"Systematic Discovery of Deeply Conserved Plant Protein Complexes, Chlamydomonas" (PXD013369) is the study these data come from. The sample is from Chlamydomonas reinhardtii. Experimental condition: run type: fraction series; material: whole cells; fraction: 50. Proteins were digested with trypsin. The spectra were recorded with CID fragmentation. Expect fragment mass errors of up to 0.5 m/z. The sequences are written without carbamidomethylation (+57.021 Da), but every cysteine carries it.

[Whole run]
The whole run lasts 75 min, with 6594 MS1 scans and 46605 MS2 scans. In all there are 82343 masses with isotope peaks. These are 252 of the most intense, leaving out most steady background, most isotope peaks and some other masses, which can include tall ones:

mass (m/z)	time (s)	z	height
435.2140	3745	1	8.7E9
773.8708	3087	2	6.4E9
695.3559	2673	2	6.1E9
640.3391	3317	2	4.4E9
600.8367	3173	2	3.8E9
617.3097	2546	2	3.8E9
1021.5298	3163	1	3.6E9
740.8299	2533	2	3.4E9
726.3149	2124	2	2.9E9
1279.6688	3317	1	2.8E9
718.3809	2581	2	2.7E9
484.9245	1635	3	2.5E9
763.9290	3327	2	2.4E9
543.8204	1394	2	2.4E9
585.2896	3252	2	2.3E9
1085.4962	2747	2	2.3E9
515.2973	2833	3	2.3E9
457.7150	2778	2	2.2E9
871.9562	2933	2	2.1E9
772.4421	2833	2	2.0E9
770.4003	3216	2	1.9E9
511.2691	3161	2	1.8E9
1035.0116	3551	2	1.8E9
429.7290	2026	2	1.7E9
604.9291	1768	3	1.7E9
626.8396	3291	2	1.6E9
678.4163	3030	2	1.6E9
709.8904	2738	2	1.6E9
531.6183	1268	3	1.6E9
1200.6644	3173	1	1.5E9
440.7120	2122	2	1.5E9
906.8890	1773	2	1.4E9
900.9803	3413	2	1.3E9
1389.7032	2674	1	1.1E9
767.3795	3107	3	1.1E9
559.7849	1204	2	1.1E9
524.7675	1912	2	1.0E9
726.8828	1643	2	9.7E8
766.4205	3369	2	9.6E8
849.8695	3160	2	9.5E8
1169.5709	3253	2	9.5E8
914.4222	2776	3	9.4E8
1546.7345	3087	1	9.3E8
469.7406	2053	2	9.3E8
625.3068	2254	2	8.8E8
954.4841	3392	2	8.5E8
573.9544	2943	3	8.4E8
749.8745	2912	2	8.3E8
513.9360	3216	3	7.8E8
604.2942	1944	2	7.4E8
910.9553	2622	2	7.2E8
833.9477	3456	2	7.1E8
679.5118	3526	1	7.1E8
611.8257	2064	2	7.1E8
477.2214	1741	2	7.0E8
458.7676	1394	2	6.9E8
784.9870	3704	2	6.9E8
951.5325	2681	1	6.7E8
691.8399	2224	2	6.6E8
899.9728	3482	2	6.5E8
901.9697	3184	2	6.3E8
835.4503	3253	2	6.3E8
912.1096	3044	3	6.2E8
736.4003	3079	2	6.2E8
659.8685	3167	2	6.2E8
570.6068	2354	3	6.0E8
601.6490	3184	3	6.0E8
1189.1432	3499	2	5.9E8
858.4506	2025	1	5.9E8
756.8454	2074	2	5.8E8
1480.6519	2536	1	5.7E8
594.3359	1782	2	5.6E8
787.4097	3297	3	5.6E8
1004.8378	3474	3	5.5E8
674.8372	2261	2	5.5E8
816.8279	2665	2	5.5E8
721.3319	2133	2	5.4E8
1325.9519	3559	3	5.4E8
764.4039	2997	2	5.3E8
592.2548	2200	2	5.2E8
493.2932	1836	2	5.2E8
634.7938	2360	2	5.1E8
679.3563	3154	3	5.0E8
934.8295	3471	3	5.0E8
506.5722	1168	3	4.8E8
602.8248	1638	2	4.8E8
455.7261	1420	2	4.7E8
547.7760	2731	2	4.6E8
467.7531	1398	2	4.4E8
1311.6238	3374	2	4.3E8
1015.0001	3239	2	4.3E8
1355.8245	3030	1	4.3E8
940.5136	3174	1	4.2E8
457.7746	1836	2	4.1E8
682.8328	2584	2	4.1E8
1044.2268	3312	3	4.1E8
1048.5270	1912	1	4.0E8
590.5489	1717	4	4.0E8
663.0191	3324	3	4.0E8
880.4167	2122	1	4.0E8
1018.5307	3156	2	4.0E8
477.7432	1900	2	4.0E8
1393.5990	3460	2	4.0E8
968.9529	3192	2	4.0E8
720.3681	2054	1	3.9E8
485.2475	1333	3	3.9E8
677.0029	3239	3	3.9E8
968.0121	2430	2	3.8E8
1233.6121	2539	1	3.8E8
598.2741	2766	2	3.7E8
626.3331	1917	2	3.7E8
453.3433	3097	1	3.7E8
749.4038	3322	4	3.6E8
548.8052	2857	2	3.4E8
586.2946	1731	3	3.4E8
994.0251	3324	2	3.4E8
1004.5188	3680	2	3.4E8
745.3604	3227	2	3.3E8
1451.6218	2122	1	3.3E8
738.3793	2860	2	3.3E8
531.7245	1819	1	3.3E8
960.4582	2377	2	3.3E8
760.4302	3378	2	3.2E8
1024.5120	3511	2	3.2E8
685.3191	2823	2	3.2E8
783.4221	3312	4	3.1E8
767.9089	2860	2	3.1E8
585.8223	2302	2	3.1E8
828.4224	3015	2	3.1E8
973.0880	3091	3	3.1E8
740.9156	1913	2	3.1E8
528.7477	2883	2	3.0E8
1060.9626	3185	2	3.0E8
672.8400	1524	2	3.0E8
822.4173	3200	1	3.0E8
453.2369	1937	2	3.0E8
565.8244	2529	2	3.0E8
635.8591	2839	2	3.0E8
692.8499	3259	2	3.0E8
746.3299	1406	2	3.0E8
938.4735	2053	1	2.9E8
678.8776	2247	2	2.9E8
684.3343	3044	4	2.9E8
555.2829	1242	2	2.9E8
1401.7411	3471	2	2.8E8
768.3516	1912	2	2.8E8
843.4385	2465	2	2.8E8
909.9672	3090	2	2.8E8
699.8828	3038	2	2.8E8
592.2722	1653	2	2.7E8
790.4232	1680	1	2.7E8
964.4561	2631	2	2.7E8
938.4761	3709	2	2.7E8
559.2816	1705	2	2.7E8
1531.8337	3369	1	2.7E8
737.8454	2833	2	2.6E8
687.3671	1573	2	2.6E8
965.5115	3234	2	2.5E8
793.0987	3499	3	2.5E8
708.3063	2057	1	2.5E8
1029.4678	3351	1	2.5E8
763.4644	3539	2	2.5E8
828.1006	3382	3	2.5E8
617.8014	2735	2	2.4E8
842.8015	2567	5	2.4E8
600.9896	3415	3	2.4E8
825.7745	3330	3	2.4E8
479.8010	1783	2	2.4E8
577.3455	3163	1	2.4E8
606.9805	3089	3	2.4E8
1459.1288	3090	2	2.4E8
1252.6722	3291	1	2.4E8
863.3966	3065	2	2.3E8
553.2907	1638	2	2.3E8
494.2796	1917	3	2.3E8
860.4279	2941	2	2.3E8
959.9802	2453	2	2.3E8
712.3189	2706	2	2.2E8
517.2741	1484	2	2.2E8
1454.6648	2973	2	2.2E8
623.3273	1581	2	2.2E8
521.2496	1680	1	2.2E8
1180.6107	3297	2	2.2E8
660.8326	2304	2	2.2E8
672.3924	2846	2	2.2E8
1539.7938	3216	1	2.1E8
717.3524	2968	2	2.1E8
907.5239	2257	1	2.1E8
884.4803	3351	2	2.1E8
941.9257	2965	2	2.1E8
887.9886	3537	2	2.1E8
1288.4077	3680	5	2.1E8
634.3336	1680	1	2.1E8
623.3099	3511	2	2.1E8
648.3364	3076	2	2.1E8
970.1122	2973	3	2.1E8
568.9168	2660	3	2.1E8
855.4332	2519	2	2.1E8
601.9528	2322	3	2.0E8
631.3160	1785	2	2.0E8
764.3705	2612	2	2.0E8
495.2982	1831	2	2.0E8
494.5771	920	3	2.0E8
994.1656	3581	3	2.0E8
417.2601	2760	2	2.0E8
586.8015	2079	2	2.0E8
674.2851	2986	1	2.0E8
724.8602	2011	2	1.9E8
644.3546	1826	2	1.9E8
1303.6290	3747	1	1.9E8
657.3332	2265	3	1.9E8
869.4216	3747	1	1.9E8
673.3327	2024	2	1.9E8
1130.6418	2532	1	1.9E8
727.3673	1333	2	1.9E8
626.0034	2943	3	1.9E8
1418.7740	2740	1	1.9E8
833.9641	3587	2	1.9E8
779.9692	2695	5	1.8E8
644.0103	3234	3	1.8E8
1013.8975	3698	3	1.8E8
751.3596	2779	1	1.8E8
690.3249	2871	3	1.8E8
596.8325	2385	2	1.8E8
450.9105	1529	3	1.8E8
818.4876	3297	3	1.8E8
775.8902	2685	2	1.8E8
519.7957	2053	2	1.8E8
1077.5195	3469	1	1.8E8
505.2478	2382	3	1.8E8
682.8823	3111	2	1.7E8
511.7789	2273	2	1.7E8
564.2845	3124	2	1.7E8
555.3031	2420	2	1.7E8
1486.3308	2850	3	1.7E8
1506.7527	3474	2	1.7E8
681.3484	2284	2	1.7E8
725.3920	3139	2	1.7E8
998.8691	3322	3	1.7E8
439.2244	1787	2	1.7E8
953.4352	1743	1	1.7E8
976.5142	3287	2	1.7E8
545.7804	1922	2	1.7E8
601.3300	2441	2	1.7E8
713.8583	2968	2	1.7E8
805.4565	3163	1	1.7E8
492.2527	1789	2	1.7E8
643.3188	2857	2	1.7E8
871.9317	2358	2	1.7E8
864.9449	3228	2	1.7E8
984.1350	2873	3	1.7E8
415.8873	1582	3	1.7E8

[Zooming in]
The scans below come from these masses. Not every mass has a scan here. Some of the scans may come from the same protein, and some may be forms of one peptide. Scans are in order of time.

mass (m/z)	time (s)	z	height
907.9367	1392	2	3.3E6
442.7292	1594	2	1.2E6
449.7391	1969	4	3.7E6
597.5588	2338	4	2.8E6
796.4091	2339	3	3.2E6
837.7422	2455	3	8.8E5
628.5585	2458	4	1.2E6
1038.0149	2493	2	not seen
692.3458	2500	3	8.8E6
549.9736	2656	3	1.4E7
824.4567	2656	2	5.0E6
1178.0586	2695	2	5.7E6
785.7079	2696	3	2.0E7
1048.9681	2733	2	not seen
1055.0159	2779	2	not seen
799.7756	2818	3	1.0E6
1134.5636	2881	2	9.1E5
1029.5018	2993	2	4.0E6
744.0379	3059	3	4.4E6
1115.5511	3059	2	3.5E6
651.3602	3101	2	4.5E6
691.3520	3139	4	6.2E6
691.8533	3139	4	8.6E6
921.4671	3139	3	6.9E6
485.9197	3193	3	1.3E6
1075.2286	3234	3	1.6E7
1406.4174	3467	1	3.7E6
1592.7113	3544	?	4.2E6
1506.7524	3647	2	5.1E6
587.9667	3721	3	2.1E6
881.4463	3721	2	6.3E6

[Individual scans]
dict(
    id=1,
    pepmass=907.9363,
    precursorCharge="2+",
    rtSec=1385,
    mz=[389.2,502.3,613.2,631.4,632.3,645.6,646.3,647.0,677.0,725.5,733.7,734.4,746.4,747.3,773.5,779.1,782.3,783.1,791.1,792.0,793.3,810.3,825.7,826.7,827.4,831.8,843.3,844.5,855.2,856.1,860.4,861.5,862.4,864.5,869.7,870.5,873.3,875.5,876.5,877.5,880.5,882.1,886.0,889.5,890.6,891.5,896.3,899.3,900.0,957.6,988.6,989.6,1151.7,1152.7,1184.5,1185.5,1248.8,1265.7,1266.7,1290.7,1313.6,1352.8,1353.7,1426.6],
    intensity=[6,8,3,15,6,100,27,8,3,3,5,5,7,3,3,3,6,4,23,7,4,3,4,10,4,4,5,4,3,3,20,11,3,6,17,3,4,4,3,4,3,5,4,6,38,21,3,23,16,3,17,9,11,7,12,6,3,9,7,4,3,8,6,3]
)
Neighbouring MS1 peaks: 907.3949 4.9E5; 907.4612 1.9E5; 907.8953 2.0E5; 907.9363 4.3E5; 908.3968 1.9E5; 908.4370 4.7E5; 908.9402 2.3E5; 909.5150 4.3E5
Hits:
1) YANNSNYKNDEIITR, almost certain, 99%
What each peak is: 389.2 y3 +ITR | 502.3 y4 +I | 631.4 y5 +E | 746.4 y6 +D | 860.4 y7 +N | 988.6 y8 +K | 1151.7 y9 +Y | 1265.7 y10 +N | 1352.8 y11 +S | 677.0 y11 2+ | 791.1 y13 2+ +NN | 826.7 y14 2+ +A | 827.4 b7 | 1184.5 b10 +KND | 1313.6 b11 +E | 1426.6 b12 +I | 646.3 b6-H2O | 810.3 b7-NH3 | 899.3 parent-H2O 2+ | 632.3 y5 13C | 747.3 y6 13C | 861.5 y7 13C | 989.6 y8 13C | 1152.7 y9 13C | 1185.5 b10 13C | 1266.7 y10 13C | 1353.7 y11 13C

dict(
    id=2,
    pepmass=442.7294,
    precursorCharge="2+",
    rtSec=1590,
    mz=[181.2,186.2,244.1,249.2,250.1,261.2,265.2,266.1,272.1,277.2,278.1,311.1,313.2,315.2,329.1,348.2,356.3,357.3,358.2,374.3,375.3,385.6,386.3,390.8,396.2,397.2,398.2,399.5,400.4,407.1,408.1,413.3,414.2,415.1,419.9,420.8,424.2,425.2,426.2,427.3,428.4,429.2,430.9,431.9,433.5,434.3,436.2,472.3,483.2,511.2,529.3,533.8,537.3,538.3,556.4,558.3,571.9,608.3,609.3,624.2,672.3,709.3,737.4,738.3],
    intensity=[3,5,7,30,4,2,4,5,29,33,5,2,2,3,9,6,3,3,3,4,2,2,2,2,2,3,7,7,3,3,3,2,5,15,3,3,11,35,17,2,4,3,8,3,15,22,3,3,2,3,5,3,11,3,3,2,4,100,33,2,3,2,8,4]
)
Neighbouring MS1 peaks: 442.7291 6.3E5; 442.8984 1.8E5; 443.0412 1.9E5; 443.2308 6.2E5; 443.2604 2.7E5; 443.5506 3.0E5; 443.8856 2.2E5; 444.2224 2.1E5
Hits:
1) FEAYLNK, almost certain, 99%
What each peak is: 261.2 y2 +NK | 374.3 y3 +L | 537.3 y4 +Y | 608.3 y5 +A | 737.4 y6 +E | 277.2 b2 +FE | 348.2 b3 +A | 511.2 b4 +Y | 244.1 y2-NH3 | 249.2 a2 | 483.2 a4 | 538.3 y4 13C | 609.3 y5 13C

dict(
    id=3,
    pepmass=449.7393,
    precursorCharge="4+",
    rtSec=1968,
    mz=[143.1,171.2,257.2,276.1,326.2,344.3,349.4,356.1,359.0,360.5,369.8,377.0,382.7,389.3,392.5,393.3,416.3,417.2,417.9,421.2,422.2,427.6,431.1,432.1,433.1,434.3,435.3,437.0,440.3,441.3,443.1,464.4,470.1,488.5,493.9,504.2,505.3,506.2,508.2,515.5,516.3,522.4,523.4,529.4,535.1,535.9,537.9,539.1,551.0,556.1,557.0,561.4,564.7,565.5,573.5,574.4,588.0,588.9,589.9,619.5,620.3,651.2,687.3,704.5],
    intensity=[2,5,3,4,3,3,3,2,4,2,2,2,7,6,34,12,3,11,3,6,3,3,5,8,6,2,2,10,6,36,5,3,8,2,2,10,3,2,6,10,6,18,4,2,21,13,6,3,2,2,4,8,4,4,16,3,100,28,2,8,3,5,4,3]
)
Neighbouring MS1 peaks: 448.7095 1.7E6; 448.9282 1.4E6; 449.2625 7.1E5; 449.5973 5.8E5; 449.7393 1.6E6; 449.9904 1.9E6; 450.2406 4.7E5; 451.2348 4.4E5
Hits: no confident match

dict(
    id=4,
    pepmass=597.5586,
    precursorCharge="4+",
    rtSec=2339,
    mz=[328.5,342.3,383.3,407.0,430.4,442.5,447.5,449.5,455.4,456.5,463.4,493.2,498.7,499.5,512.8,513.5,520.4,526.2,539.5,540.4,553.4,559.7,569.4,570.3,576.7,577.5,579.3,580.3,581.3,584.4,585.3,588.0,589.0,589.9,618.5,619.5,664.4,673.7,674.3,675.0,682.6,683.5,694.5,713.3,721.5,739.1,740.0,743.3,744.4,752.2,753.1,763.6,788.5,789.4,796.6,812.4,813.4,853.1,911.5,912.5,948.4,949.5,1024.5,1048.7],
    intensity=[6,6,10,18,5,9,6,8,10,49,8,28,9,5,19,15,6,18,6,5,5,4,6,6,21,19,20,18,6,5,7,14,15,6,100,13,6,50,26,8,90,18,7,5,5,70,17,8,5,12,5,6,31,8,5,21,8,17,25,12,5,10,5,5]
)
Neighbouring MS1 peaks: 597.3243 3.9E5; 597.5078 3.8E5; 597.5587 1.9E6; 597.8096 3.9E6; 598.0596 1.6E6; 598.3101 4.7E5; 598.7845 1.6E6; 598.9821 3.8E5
Hits:
1) VGRQELEVIQGGQHISFTCTK, almost certain, 99%
What each peak is: 743.3 y6 | 618.5 y11 2+ | 682.6 y12 2+ +Q | 455.4 y12 3+ | 739.1 y13 2+ +I | 493.2 y13 3+ | 788.5 y14 2+ +V | 526.2 y14 3+ | 853.1 y15 2+ +E | 570.3 b5 | 812.4 b7 +LE | 911.5 b8 +V | 456.5 b8 2+ | 1024.5 b9 +I | 512.8 b9 2+ | 576.7 b10 2+ +Q | 813.4 b7 13C | 912.5 b8 13C

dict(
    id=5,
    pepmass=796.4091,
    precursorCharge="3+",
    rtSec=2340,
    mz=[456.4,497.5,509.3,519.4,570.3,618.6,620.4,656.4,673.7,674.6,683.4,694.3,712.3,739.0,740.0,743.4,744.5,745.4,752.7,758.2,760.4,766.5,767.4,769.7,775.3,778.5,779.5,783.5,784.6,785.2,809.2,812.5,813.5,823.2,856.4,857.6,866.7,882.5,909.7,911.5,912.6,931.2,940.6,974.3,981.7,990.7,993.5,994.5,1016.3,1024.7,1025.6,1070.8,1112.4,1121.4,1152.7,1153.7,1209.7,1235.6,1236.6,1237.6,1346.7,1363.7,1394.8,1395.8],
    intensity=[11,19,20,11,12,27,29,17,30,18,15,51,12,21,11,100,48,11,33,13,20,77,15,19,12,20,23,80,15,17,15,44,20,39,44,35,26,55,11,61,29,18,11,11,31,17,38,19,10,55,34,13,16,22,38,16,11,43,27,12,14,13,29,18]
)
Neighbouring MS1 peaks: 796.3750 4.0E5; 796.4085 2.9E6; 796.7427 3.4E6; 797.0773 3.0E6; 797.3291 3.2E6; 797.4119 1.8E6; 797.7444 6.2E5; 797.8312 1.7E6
The same neutral mass as scan 4, at another charge and at about the same time. Recurring here: that scan's b5, b7, b8, b8 2+, b9, y6, y11 2+ and y13 2+.
Hits:
1) VGRQELEVIQGGQHISFTCTK, almost certain, 99%
What each peak is: 509.3 y4 | 656.4 y5 +F | 743.4 y6 +S | 856.4 y7 +I | 993.5 y8 +H | 497.5 y8 2+ | 1235.6 y11 +GGQ | 618.6 y11 2+ | 1363.7 y12 +Q | 739.0 y13 2+ +I | 909.7 y16 2+ +LEV | 974.3 y17 2+ +E | 570.3 b5 | 683.4 b6 +L | 812.5 b7 +E | 911.5 b8 +V | 456.4 b8 2+ | 1024.7 b9 +I | 1152.7 b10 +Q | 1209.7 b11 +G | 1394.8 b13 +GQ | 766.5 b14 2+ +H | 823.2 b15 2+ +I | 866.7 b16 2+ +S | 990.7 b18 2+ +FT | 1070.8 b19 2+ +C | 1346.7 y12-NH3 | 931.2 b17-H2O 2+ | 981.7 b18-H2O 2+ | 744.5 y6 13C | 813.5 b7 13C | 912.6 b8 13C | 994.5 y8 13C | 1025.6 b9 13C | 1153.7 b10 13C | 1236.6 y11 13C | 1395.8 b13 13C

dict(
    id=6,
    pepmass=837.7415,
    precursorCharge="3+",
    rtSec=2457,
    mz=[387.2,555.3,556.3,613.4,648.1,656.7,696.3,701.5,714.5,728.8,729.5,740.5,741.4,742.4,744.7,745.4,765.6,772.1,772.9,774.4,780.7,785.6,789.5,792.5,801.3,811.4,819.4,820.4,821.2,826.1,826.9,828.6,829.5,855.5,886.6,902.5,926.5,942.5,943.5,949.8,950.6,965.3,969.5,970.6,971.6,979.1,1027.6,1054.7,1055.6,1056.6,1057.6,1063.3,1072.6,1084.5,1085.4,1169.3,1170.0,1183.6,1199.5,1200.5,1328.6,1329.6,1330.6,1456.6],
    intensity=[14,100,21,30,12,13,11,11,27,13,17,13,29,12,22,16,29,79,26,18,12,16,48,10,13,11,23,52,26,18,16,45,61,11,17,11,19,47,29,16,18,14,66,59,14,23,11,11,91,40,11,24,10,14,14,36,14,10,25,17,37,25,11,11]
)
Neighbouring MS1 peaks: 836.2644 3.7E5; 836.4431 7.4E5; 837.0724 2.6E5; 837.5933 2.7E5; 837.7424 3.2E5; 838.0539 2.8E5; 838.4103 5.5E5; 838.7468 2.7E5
Hits:
1) RIVEDSEILKEDDNNWPAPDR, almost certain, 99%
What each peak is: 387.2 y3 +PDR | 555.3 y5 +PA | 741.4 y6 +W | 855.5 y7 +N | 969.5 y8 +N | 1084.5 y9 +D | 1199.5 y10 +D | 1328.6 y11 +E | 1456.6 y12 +K | 728.8 y12 2+ | 785.6 y13 2+ +L | 613.4 b5 | 942.5 b8 +SEI | 1055.6 b9 +L | 1183.6 b10 +K | 714.5 b12 2+ +ED | 772.1 b13 2+ +D | 979.1 b16 2+ +NNW | 1169.3 b20 2+ | 811.4 b7-H2O | 648.1 b11-H2O 2+ | 1027.6 b17 2+ or a9 | 556.3 y5 13C | 742.4 y6 13C | 943.5 b8 13C | 1056.6 b9 13C | 1200.5 y10 13C | 1329.6 y11 13C

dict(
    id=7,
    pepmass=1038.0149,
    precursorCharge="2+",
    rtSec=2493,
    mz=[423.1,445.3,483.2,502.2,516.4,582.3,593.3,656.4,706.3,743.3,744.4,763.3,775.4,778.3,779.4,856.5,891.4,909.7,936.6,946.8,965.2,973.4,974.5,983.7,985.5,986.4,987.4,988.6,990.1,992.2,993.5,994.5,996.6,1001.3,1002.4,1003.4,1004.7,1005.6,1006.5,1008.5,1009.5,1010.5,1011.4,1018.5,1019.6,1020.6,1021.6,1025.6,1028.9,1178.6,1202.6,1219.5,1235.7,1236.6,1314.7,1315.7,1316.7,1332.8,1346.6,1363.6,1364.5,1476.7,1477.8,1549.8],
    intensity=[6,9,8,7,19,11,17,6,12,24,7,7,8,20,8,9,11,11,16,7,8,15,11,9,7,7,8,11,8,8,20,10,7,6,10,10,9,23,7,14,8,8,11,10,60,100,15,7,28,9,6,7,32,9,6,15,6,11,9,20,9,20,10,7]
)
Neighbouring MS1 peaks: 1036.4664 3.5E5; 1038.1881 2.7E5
Against scan 5, the neutral mass is about 312.19 Da lighter. Recurring here: scan 5's y5, y6, y7, y8, y11, y12 and y16 2+.
Hits:
1) QELEVIQGGQHISFTCTK, almost certain, 99%
What each peak is: 656.4 y5 | 743.3 y6 +S | 856.5 y7 +I | 993.5 y8 +H | 1178.6 y10 +GQ | 1235.7 y11 +G | 1363.6 y12 +Q | 1476.7 y13 +I | 909.7 y16 2+ +LEV | 1219.5 b11 | 1332.8 b12 +I | 1346.6 y12-NH3 | 483.2 b4-NH3 | 582.3 b5-NH3 | 1202.6 b11-NH3 | 1314.7 b12-H2O | 1315.7 b12-NH3 | 1549.8 b14-NH3 | 1028.9 parent-H2O 2+ | 744.4 y6 13C | 994.5 y8 13C | 1236.6 y11 13C | 1316.7 b12-NH3 13C | 1364.5 y12 13C | 1477.8 y13 13C

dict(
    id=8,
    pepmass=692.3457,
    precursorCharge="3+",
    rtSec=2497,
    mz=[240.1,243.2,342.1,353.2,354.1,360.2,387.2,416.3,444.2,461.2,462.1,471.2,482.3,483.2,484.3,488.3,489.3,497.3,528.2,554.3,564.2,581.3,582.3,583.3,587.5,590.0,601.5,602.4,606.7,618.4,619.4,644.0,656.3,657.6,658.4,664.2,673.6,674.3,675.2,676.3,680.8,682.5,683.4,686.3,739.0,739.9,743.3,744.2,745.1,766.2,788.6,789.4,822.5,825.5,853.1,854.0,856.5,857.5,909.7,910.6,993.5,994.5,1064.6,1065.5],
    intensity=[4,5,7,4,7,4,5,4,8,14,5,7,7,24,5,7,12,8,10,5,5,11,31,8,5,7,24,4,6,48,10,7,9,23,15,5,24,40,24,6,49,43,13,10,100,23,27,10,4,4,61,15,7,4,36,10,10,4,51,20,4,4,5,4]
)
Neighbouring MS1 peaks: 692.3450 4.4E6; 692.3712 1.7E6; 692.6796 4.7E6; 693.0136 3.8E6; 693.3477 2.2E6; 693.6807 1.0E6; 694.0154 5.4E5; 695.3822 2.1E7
The same neutral mass as scan 7, in a different charge state and at about the same time. Shared peaks include scan 7's y5, y6, y7, y8 and y16 2+.
Hits:
1) QELEVIQGGQHISFTCTK, almost certain, 99%
What each peak is: 656.3 y5 | 743.3 y6 +S | 856.5 y7 +I | 993.5 y8 +H | 497.3 y8 2+ | 590.0 y10 2+ +GQ | 618.4 y11 2+ +G | 682.5 y12 2+ +Q | 739.0 y13 2+ +I | 788.6 y14 2+ +V | 853.1 y15 2+ +E | 909.7 y16 2+ +L | 240.1 b2-H2O | 353.2 b3-H2O | 354.1 b3-NH3 | 482.3 b4-H2O | 483.2 b4-NH3 | 582.3 b5-NH3 | 822.5 b7-H2O | 1064.6 b10-H2O | 601.5 b11-H2O 2+ | 686.3 parent-H2O 3+ | 484.3 b4-NH3 13C | 583.3 b5-NH3 13C | 744.2 y6 13C | 857.5 y7 13C | 1065.5 b10-H2O 13C

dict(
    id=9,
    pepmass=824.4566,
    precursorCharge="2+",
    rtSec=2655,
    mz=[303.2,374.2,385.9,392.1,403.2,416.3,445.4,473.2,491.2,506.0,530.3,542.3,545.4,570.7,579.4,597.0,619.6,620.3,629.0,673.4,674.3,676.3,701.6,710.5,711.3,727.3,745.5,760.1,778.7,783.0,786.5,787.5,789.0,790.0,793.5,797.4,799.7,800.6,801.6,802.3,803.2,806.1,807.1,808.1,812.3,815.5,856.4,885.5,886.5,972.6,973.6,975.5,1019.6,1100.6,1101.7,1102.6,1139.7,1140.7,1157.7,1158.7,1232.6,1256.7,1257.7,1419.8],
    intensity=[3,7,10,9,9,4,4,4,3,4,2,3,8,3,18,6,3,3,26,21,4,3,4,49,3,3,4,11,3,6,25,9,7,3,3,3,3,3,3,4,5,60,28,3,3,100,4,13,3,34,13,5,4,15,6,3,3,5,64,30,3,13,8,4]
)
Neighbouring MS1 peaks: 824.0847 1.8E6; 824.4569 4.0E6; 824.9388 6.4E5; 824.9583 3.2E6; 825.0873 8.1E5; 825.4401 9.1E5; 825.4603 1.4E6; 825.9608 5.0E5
Hits:
1) EVYVGQSVIQELKR, almost certain, 99%
What each peak is: 303.2 y2 +KR | 416.3 y3 +L | 545.4 y4 +E | 673.4 y5 +Q | 786.5 y6 +I | 885.5 y7 +V | 972.6 y8 +S | 1100.6 y9 +Q | 1157.7 y10 +G | 579.4 y10 2+ | 1256.7 y11 +V | 629.0 y11 2+ | 1419.8 y12 +Y | 710.5 y12 2+ | 760.1 y13 2+ +V | 392.1 b3 +EVY | 491.2 b4 +V | 676.3 b6 +GQ | 975.5 b9 +SVI | 1232.6 b11 +QE | 1139.7 y10-H2O | 1140.7 y10-NH3 | 374.2 b3-H2O | 473.2 b4-H2O | 530.3 b5-H2O | 745.5 b7-H2O | 815.5 parent-H2O 2+ | 674.3 y5 13C | 787.5 y6 13C | 886.5 y7 13C | 973.6 y8 13C | 1101.7 y9 13C | 1158.7 y10 13C | 1257.7 y11 13C

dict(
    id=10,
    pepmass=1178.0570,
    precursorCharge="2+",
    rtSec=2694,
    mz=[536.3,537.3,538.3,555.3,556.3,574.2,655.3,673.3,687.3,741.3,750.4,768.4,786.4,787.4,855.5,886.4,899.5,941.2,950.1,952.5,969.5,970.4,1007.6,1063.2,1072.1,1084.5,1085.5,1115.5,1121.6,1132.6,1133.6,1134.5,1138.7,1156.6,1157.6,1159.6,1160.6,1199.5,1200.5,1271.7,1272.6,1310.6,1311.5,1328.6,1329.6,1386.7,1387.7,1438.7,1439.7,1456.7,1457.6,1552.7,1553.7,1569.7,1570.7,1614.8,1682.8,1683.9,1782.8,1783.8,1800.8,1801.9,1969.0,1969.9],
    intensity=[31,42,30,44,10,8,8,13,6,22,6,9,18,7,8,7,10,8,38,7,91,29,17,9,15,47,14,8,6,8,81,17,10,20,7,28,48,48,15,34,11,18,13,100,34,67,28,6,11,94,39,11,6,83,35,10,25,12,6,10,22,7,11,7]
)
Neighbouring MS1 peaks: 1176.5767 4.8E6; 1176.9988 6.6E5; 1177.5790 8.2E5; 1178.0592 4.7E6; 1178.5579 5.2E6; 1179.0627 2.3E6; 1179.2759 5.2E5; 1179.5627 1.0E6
Against scan 6, this peptide measures about 156.10 Da lighter. The peaks in common include scan 6's y5, y6, y7, y8, y9, y10, y11 and y12. Moved by the same mass: that scan's b8 to 786.4 (b7 here), b9 to 899.5 (b8 here).
Hits:
1) IVEDSEILKEDDNNWPAPDR, almost certain, 99%
What each peak is: 555.3 y5 | 741.3 y6 +W | 855.5 y7 +N | 969.5 y8 +N | 1084.5 y9 +D | 1199.5 y10 +D | 1328.6 y11 +E | 1456.7 y12 +K | 1569.7 y13 +L | 1682.8 y14 +I | 950.1 y16 2+ +SE | 1007.6 y17 2+ +D | 1072.1 y18 2+ +E | 1121.6 y19 2+ +V | 673.3 b6 | 786.4 b7 +I | 899.5 b8 +L | 1156.6 b10 +KE | 1271.7 b11 +D | 1386.7 b12 +D | 1614.8 b14 +NN | 1800.8 b15 +W | 1969.0 b17 +PA | 537.3 y5-H2O | 952.5 y8-NH3 | 1310.6 y11-H2O | 1438.7 y12-H2O | 1439.7 y12-NH3 | 1552.7 y13-NH3 | 1063.2 y18-H2O 2+ | 655.3 b6-H2O | 768.4 b7-H2O | 1782.8 b15-H2O | 1783.8 b15-NH3 | 556.3 y5 13C | 787.4 b7 13C | 970.4 y8 13C | 1085.5 y9 13C | 1157.6 b10 13C | 1200.5 y10 13C | 1272.6 b11 13C | 1329.6 y11 13C | 1387.7 b12 13C | 1457.6 y12 13C | 1553.7 y13-NH3 13C | 1570.7 y13 13C | 1683.9 y14 13C | 1801.9 b15 13C | 1969.9 b17 13C

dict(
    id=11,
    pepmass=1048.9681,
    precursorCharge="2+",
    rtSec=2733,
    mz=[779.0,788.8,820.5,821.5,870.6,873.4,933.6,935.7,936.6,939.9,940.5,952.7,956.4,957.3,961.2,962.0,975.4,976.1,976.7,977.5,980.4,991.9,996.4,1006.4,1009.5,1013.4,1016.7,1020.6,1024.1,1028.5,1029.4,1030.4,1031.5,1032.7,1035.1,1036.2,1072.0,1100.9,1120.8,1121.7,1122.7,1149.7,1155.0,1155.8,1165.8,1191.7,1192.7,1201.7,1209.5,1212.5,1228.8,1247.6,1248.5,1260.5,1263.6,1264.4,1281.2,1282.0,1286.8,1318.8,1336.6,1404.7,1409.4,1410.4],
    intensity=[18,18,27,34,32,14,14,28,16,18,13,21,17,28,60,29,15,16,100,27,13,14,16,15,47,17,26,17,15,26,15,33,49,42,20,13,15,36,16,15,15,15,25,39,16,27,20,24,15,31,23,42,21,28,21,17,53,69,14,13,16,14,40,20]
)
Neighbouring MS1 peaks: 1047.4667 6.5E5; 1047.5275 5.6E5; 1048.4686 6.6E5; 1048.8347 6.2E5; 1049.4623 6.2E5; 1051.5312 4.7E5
Hits: not identified

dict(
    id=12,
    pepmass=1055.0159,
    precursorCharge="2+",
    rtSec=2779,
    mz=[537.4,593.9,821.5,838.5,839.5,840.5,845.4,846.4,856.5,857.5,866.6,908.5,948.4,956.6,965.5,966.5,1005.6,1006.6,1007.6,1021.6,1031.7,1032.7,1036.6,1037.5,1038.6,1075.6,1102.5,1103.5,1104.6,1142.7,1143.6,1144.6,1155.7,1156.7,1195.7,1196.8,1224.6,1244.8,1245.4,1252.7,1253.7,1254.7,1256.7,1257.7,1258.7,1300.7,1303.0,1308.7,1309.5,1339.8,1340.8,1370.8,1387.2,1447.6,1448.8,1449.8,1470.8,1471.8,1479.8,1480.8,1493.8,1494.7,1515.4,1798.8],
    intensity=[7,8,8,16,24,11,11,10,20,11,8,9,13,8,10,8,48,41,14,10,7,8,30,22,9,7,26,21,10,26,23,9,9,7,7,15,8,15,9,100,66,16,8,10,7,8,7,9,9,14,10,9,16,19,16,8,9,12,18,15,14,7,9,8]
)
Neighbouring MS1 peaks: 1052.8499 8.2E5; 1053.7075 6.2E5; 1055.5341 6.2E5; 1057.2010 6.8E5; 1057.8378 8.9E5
Hits:
1) GGYVEMTNIHPGAIEEVYK selected as M+2, more likely than not, 70%
2) something else, less likely, 30%
What each peak is: 908.5 y8 | 1005.6 y9 +P | 1142.7 y10 +H | 1470.8 y13 +TNI | 965.5 b9 | 1102.5 b10 +H | 1256.7 b12 +PG | 948.4 b9-NH3 | 1309.5 b13-H2O | 1103.5 b10 13C | 1143.6 y10 13C

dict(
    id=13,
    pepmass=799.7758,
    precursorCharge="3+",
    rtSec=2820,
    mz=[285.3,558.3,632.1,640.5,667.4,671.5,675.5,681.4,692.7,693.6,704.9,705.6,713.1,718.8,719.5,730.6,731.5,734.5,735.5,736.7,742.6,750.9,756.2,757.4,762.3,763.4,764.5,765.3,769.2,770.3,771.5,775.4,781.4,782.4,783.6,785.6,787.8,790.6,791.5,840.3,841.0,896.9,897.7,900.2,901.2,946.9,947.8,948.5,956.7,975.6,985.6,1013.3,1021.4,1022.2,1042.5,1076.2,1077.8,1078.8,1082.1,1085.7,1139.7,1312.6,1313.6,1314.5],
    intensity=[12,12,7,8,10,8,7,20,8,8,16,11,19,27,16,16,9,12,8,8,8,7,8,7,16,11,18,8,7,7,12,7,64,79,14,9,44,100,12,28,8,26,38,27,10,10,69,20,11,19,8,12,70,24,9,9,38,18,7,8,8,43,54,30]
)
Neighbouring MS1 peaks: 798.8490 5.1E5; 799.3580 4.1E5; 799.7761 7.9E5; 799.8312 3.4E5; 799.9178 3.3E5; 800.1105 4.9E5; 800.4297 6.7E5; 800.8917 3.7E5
Hits:
1) EIIFTNVGNPHALGAKPLTFTR selected as M+1, highly likely, 90%
What each peak is: 734.5 y6 | 704.9 y13 2+ | 762.3 y14 2+ +N | 790.6 y15 2+ +G | 840.3 y16 2+ +V | 896.9 y17 2+ +N | 947.8 y18 2+ +T | 632.1 y18 3+ | 1021.4 y19 2+ +F | 681.4 y19 3+ | 1077.8 y20 2+ +I | 1085.7 b10 or y10-H2O

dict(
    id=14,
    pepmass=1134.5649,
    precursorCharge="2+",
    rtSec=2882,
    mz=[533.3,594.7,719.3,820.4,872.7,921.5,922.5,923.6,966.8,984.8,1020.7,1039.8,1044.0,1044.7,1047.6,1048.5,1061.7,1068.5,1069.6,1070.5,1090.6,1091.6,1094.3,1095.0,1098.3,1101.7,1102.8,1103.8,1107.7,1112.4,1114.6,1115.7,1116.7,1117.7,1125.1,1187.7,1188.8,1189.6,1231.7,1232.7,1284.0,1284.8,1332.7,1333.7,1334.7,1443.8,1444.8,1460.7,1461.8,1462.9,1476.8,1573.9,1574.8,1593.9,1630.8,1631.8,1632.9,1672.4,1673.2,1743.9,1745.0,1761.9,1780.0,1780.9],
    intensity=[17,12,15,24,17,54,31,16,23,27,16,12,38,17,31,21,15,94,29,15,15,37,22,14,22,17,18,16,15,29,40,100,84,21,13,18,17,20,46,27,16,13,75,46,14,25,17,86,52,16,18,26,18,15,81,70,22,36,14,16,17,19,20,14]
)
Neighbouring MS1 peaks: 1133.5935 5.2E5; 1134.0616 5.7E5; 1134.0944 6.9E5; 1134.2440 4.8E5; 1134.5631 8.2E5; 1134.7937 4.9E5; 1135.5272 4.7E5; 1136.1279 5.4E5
Hits: unidentified

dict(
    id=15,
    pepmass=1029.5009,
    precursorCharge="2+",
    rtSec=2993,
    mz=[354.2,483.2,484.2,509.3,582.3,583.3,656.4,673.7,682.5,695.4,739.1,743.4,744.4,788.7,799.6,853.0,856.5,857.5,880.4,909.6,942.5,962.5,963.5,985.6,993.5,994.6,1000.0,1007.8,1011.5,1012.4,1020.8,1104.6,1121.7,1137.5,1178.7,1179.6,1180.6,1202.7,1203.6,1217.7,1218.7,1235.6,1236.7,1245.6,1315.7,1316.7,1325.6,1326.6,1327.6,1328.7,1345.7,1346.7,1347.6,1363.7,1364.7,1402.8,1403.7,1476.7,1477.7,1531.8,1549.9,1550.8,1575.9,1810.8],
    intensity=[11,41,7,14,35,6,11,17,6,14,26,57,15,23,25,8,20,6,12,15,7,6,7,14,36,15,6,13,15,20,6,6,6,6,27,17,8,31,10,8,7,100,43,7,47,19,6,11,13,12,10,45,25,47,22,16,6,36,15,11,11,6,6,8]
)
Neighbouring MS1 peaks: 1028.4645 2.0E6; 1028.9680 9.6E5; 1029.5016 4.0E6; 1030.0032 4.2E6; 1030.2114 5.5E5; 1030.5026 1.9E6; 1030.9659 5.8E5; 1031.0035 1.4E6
Against scan 7, this peptide measures about 17.03 Da lighter. Recurring here: scan 7's y6, y7, y8, y10, y11, y12, y13 and y16 2+. Moved by the same mass: scan 7's b11 to 1202.7, b12 to 1315.7.
Hits:
1) [-17.0265]-QELEVIQGGQHISFTCTK, almost certain, 99%
What each peak is: 509.3 y4 | 656.4 y5 +F | 743.4 y6 +S | 856.5 y7 +I | 993.5 y8 +H | 1121.7 y9 +Q | 1178.7 y10 +G | 1235.6 y11 +G | 1363.7 y12 +Q | 682.5 y12 2+ | 1476.7 y13 +I | 739.1 y13 2+ | 1575.9 y14 +V | 788.7 y14 2+ | 853.0 y15 2+ +E | 909.6 y16 2+ +L | 354.2 b3 +[-17.0265]-QEL | 483.2 b4 +E | 582.3 b5 +V | 695.4 b6 +I | 880.4 b8 +QG | 1202.7 b11 +GQH | 1315.7 b12 +I | 1402.8 b13 +S | 1549.9 b14 +F | 1810.8 b16 +TC | 1104.6 y9-NH3 | 1217.7 y11-H2O | 1345.7 y12-H2O | 1346.7 y12-NH3 | 1531.8 b14-H2O | 1020.8 parent-H2O 2+ | 484.2 b4 13C | 583.3 b5 13C | 744.4 y6 13C | 857.5 y7 13C | 994.6 y8 13C | 1179.6 y10 13C | 1203.6 b11 13C | 1236.7 y11 13C | 1316.7 b12 13C | 1347.6 y12-NH3 13C | 1364.7 y12 13C | 1403.7 b13 13C | 1477.7 y13 13C | 1550.8 b14 13C

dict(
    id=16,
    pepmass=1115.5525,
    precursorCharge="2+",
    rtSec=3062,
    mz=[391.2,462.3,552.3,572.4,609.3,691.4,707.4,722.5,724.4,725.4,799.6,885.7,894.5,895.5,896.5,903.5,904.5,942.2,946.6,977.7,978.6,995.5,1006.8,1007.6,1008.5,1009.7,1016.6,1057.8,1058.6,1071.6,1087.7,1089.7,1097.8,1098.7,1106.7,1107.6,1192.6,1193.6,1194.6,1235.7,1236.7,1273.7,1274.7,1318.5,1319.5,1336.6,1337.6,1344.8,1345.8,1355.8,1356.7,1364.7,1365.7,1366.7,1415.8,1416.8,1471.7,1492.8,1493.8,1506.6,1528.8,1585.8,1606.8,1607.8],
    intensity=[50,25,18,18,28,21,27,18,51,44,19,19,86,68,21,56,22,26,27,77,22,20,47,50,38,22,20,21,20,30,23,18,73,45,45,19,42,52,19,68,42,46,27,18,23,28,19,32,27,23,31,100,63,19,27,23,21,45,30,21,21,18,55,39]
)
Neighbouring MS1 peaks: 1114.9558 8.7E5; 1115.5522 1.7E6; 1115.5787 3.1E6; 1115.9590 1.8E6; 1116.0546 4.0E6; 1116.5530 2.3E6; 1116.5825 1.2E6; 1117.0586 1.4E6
Hits:
1) FEAYLNKEECFNINALVR, almost certain, 99%
What each peak is: 572.4 y5 | 799.6 y7 +NI | 946.6 y8 +F | 1235.7 y10 +EC | 1364.7 y11 +E | 1492.8 y12 +K | 1606.8 y13 +N | 942.2 y15 2+ +YL | 977.7 y16 2+ +A | 995.5 b8 | 609.3 y10-H2O 2+ | 1236.7 y10 13C | 1365.7 y11 13C | 1493.8 y12 13C | 1607.8 y13 13C

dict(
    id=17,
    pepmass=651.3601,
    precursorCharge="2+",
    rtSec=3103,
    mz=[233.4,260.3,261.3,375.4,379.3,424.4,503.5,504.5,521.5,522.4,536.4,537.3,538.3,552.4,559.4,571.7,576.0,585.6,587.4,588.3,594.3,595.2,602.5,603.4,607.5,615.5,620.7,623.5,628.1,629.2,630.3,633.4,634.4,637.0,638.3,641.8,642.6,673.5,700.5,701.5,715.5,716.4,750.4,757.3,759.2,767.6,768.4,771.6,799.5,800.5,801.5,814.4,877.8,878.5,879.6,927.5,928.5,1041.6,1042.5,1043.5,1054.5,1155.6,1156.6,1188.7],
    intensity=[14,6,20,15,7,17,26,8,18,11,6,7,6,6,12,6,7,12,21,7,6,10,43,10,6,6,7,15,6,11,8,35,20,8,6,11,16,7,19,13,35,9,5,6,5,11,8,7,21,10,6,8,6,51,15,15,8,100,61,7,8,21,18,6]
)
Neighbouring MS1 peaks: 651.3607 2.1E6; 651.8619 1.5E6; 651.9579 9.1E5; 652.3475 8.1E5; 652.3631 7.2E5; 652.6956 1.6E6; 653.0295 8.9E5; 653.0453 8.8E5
Hits:
1) IFYYLVQDIK, almost certain, 99%
What each peak is: 260.3 y2 +IK | 375.4 y3 +D | 503.5 y4 +Q | 602.5 y5 +V | 715.5 y6 +L | 878.5 y7 +Y | 1041.6 y8 +Y | 521.5 y8 2+ | 1188.7 y9 +F | 595.2 y9 2+ | 261.3 b2 +IF | 424.4 b3 +Y | 587.4 b4 +Y | 700.5 b5 +L | 799.5 b6 +V | 927.5 b7 +Q | 1155.6 b9 +DI | 233.4 a2 | 559.4 a4 | 771.6 a6 | 642.6 parent-H2O 2+ | 504.5 y4 13C | 588.3 b4 13C | 603.4 y5 13C | 716.4 y6 13C | 800.5 b6 13C | 879.6 y7 13C | 928.5 b7 13C | 1156.6 b9 13C

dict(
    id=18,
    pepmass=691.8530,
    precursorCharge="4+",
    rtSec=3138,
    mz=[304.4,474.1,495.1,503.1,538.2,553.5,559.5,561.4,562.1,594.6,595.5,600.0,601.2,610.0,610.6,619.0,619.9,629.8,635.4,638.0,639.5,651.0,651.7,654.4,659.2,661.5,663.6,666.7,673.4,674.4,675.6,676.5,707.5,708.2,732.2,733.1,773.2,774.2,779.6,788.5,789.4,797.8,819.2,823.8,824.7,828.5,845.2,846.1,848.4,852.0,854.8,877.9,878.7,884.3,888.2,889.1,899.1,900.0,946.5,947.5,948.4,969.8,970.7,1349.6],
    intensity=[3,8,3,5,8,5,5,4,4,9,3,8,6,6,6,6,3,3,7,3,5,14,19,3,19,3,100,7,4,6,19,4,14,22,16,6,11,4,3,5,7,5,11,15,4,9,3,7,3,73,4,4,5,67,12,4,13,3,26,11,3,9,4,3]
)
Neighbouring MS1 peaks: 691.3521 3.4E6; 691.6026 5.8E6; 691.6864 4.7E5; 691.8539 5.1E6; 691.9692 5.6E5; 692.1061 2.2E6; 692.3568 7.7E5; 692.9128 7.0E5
Hits:
1) LPAGYHWYETMIILKPTLSDEER selected as M+2, almost certain, 99%
What each peak is: 304.4 y2 +ER | 635.4 y5 +SDE | 946.5 y8 +PTL | 474.1 y8 2+ | 538.2 y9 2+ +K | 594.6 y10 2+ +L | 651.0 y11 2+ +I | 707.5 y12 2+ +I | 773.2 y13 2+ +M | 823.8 y14 2+ +T | 888.2 y15 2+ +E | 969.8 y16 2+ +Y | 639.5 b6 | 610.0 b10 2+ | 1349.6 b11 +M | 675.6 b11 2+ | 732.2 b12 2+ +I | 788.5 b13 2+ +I | 845.2 b14 2+ +L | 947.5 y8 13C

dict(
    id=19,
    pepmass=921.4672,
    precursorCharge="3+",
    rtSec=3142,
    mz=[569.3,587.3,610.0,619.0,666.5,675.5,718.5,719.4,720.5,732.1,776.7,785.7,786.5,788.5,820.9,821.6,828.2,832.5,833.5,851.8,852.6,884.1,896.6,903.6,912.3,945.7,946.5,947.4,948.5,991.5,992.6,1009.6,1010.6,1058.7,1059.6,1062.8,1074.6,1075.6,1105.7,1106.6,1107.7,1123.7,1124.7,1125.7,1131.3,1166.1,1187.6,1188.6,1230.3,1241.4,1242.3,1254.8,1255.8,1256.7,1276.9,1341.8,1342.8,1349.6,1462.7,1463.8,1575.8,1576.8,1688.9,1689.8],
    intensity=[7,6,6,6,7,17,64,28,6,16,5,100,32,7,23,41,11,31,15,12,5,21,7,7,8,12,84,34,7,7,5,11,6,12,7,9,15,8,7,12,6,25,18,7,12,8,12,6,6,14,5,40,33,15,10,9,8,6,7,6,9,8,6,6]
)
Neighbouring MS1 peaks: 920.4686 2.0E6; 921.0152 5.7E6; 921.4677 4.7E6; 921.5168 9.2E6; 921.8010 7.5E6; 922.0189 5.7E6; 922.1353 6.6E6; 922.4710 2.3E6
Hits:
1) LPAGYHWYETMIILKPTLSDEER, almost certain, 99%
What each peak is: 946.5 y8 | 1074.6 y9 +K | 1187.6 y10 +L | 1062.8 y17 2+ | 1131.3 y18 2+ +H | 1241.4 y20 2+ +GY | 828.2 y20 3+ | 1276.9 y21 2+ +A | 851.8 y21 3+ | 884.1 y22 3+ +P | 610.0 b10 2+ | 1349.6 b11 +M | 675.5 b11 2+ | 1462.7 b12 +I | 732.1 b12 2+ | 1575.8 b13 +I | 788.5 b13 2+ | 1688.9 b14 +L | 1230.3 b21 2+ | 820.9 b21 3+ | 832.5 y7-NH3 | 833.5 y7-NH3 13C | 947.4 y8 13C | 1075.6 y9 13C | 1188.6 y10 13C | 1463.8 b12 13C | 1576.8 b13 13C | 1689.8 b14 13C

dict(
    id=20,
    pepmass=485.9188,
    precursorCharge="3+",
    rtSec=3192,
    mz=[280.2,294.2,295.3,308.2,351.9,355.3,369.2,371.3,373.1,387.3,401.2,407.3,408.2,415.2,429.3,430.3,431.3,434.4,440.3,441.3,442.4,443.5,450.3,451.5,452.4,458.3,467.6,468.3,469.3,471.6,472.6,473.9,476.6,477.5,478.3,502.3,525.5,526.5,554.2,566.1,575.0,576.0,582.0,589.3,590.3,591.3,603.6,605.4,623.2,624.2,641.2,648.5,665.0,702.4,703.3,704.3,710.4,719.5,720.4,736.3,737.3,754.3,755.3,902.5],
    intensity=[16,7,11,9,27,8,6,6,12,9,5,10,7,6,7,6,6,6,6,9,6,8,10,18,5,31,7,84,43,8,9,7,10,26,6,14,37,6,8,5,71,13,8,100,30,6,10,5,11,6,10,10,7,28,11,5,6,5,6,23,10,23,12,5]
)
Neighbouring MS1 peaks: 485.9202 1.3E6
Hits:
1) CFVFSLISAHFK, almost certain, 99%
What each peak is: 294.2 y2 +FK | 431.3 y3 +H | 502.3 y4 +A | 589.3 y5 +S | 295.3 y5 2+ | 702.4 y6 +I | 351.9 y6 2+ | 902.5 y8 +SL | 525.5 y9 2+ +F | 575.0 y10 2+ +V | 648.5 y11 2+ +F | 308.2 b2 +CF | 407.3 b3 +V | 554.2 b4 +F | 641.2 b5 +S | 754.3 b6 +L | 582.0 b10 2+ | 623.2 b5-H2O | 736.3 b6-H2O | 280.2 a2 | 590.3 y5 13C | 624.2 b5-H2O 13C | 703.3 y6 13C | 737.3 b6-H2O 13C | 755.3 b6 13C

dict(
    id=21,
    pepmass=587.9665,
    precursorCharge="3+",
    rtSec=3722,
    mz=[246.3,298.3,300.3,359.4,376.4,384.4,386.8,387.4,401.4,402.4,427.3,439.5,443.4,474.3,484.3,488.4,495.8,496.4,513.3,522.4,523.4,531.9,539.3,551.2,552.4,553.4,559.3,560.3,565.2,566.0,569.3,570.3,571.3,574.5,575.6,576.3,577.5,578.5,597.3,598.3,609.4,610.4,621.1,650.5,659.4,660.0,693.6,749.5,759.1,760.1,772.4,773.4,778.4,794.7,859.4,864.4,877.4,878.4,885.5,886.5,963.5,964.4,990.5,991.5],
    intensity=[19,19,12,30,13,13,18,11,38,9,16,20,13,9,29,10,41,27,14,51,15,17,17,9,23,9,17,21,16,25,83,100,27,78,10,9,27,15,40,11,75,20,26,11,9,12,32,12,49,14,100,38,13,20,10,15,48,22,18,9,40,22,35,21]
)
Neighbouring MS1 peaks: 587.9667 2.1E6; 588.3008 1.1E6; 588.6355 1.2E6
Hits:
1) EWEGIYVLYSYLAR, almost certain, 99%
What each peak is: 246.3 y2 +AR | 359.4 y3 +L | 522.4 y4 +Y | 609.4 y5 +S | 772.4 y6 +Y | 386.8 y6 2+ | 885.5 y7 +L | 443.4 y7 2+ | 574.5 y9 2+ +YV | 659.4 y11 2+ +GI | 778.4 b6 | 877.4 b7 +V | 439.5 b7 2+ | 990.5 b8 +L | 495.8 b8 2+ | 577.5 b9 2+ +Y | 621.1 b10 2+ +S | 759.1 b12 2+ +YL | 794.7 b13 2+ +A | 597.3 b5-H2O | 693.6 b11-H2O 2+ | 523.4 y4 13C | 598.3 b5-H2O 13C | 610.4 y5 13C | 773.4 y6 13C | 878.4 b7 13C | 886.5 y7 13C | 991.5 b8 13C

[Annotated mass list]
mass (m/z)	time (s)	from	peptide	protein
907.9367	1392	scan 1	YANNSNYKNDEIITR	Uncharacterized protein (A8J073)
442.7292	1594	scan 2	FEAYLNK	Uncharacterized protein (A8J5Y7)
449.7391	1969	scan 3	unassigned	-
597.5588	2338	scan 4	VGRQELEVIQGGQHISFTCTK	Uncharacterized protein (A8J073)
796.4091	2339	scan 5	VGRQELEVIQGGQHISFTCTK	Uncharacterized protein (A8J073)
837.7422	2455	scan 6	RIVEDSEILKEDDNNWPAPDR	Uncharacterized protein (A8J073)
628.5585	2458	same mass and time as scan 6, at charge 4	RIVEDSEILKEDDNNWPAPDR	Uncharacterized protein (A8J073)
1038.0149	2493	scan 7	QELEVIQGGQHISFTCTK	Uncharacterized protein (A8J073)
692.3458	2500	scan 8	QELEVIQGGQHISFTCTK	Uncharacterized protein (A8J073)
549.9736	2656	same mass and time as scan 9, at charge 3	EVYVGQSVIQELKR	Uncharacterized protein (A8J073)
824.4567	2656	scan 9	EVYVGQSVIQELKR	Uncharacterized protein (A8J073)
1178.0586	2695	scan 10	IVEDSEILKEDDNNWPAPDR	Uncharacterized protein (A8J073)
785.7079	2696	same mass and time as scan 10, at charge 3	IVEDSEILKEDDNNWPAPDR	Uncharacterized protein (A8J073)
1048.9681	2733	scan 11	unassigned	-
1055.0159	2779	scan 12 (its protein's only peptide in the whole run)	GGYVEMTNIHPGAIEEVYK selected as M+2 (uncertain)	Alanine aminotransferase (Q42685), if the peptide is right (rests on one peptide)
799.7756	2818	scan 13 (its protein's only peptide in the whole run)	EIIFTNVGNPHALGAKPLTFTR selected as M+1	Alanine aminotransferase (Q42685) (rests on one peptide)
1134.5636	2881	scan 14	unassigned	-
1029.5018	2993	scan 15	[-17.0265]-QELEVIQGGQHISFTCTK	Uncharacterized protein (A8J073)
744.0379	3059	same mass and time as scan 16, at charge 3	FEAYLNKEECFNINALVR	Uncharacterized protein (A8J5Y7)
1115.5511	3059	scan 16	FEAYLNKEECFNINALVR	Uncharacterized protein (A8J5Y7)
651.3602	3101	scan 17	IFYYLVQDIK	Uncharacterized protein (A8J073)
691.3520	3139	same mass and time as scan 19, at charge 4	LPAGYHWYETMIILKPTLSDEER	Uncharacterized protein (A8J5Y7)
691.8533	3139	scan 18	LPAGYHWYETMIILKPTLSDEER selected as M+2	Uncharacterized protein (A8J5Y7)
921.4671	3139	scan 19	LPAGYHWYETMIILKPTLSDEER	Uncharacterized protein (A8J5Y7)
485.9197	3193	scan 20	CFVFSLISAHFK	Uncharacterized protein (A8J073)
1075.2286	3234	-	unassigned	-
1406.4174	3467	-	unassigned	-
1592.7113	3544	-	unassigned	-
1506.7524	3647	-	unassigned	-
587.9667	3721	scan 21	EWEGIYVLYSYLAR	Uncharacterized protein (A8J5Y7)
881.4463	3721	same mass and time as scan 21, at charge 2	EWEGIYVLYSYLAR	Uncharacterized protein (A8J5Y7)

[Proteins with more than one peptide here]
- Scans 1, 4, 5, 6, 7, 8, 9, 10, 15, 17 and 20: 8 peptides of Uncharacterized protein (CHLRE_09g392692v5, A8J073). These scans cover residues 34-103 and 121-142 of its 148 residues.
- Scans 2, 16, 18, 19 and 21: 4 peptides of Uncharacterized protein (CHLRE_12g520600v5, A8J5Y7). These scans cover residues 69-91, 98-115 and 127-140 of its 171 residues.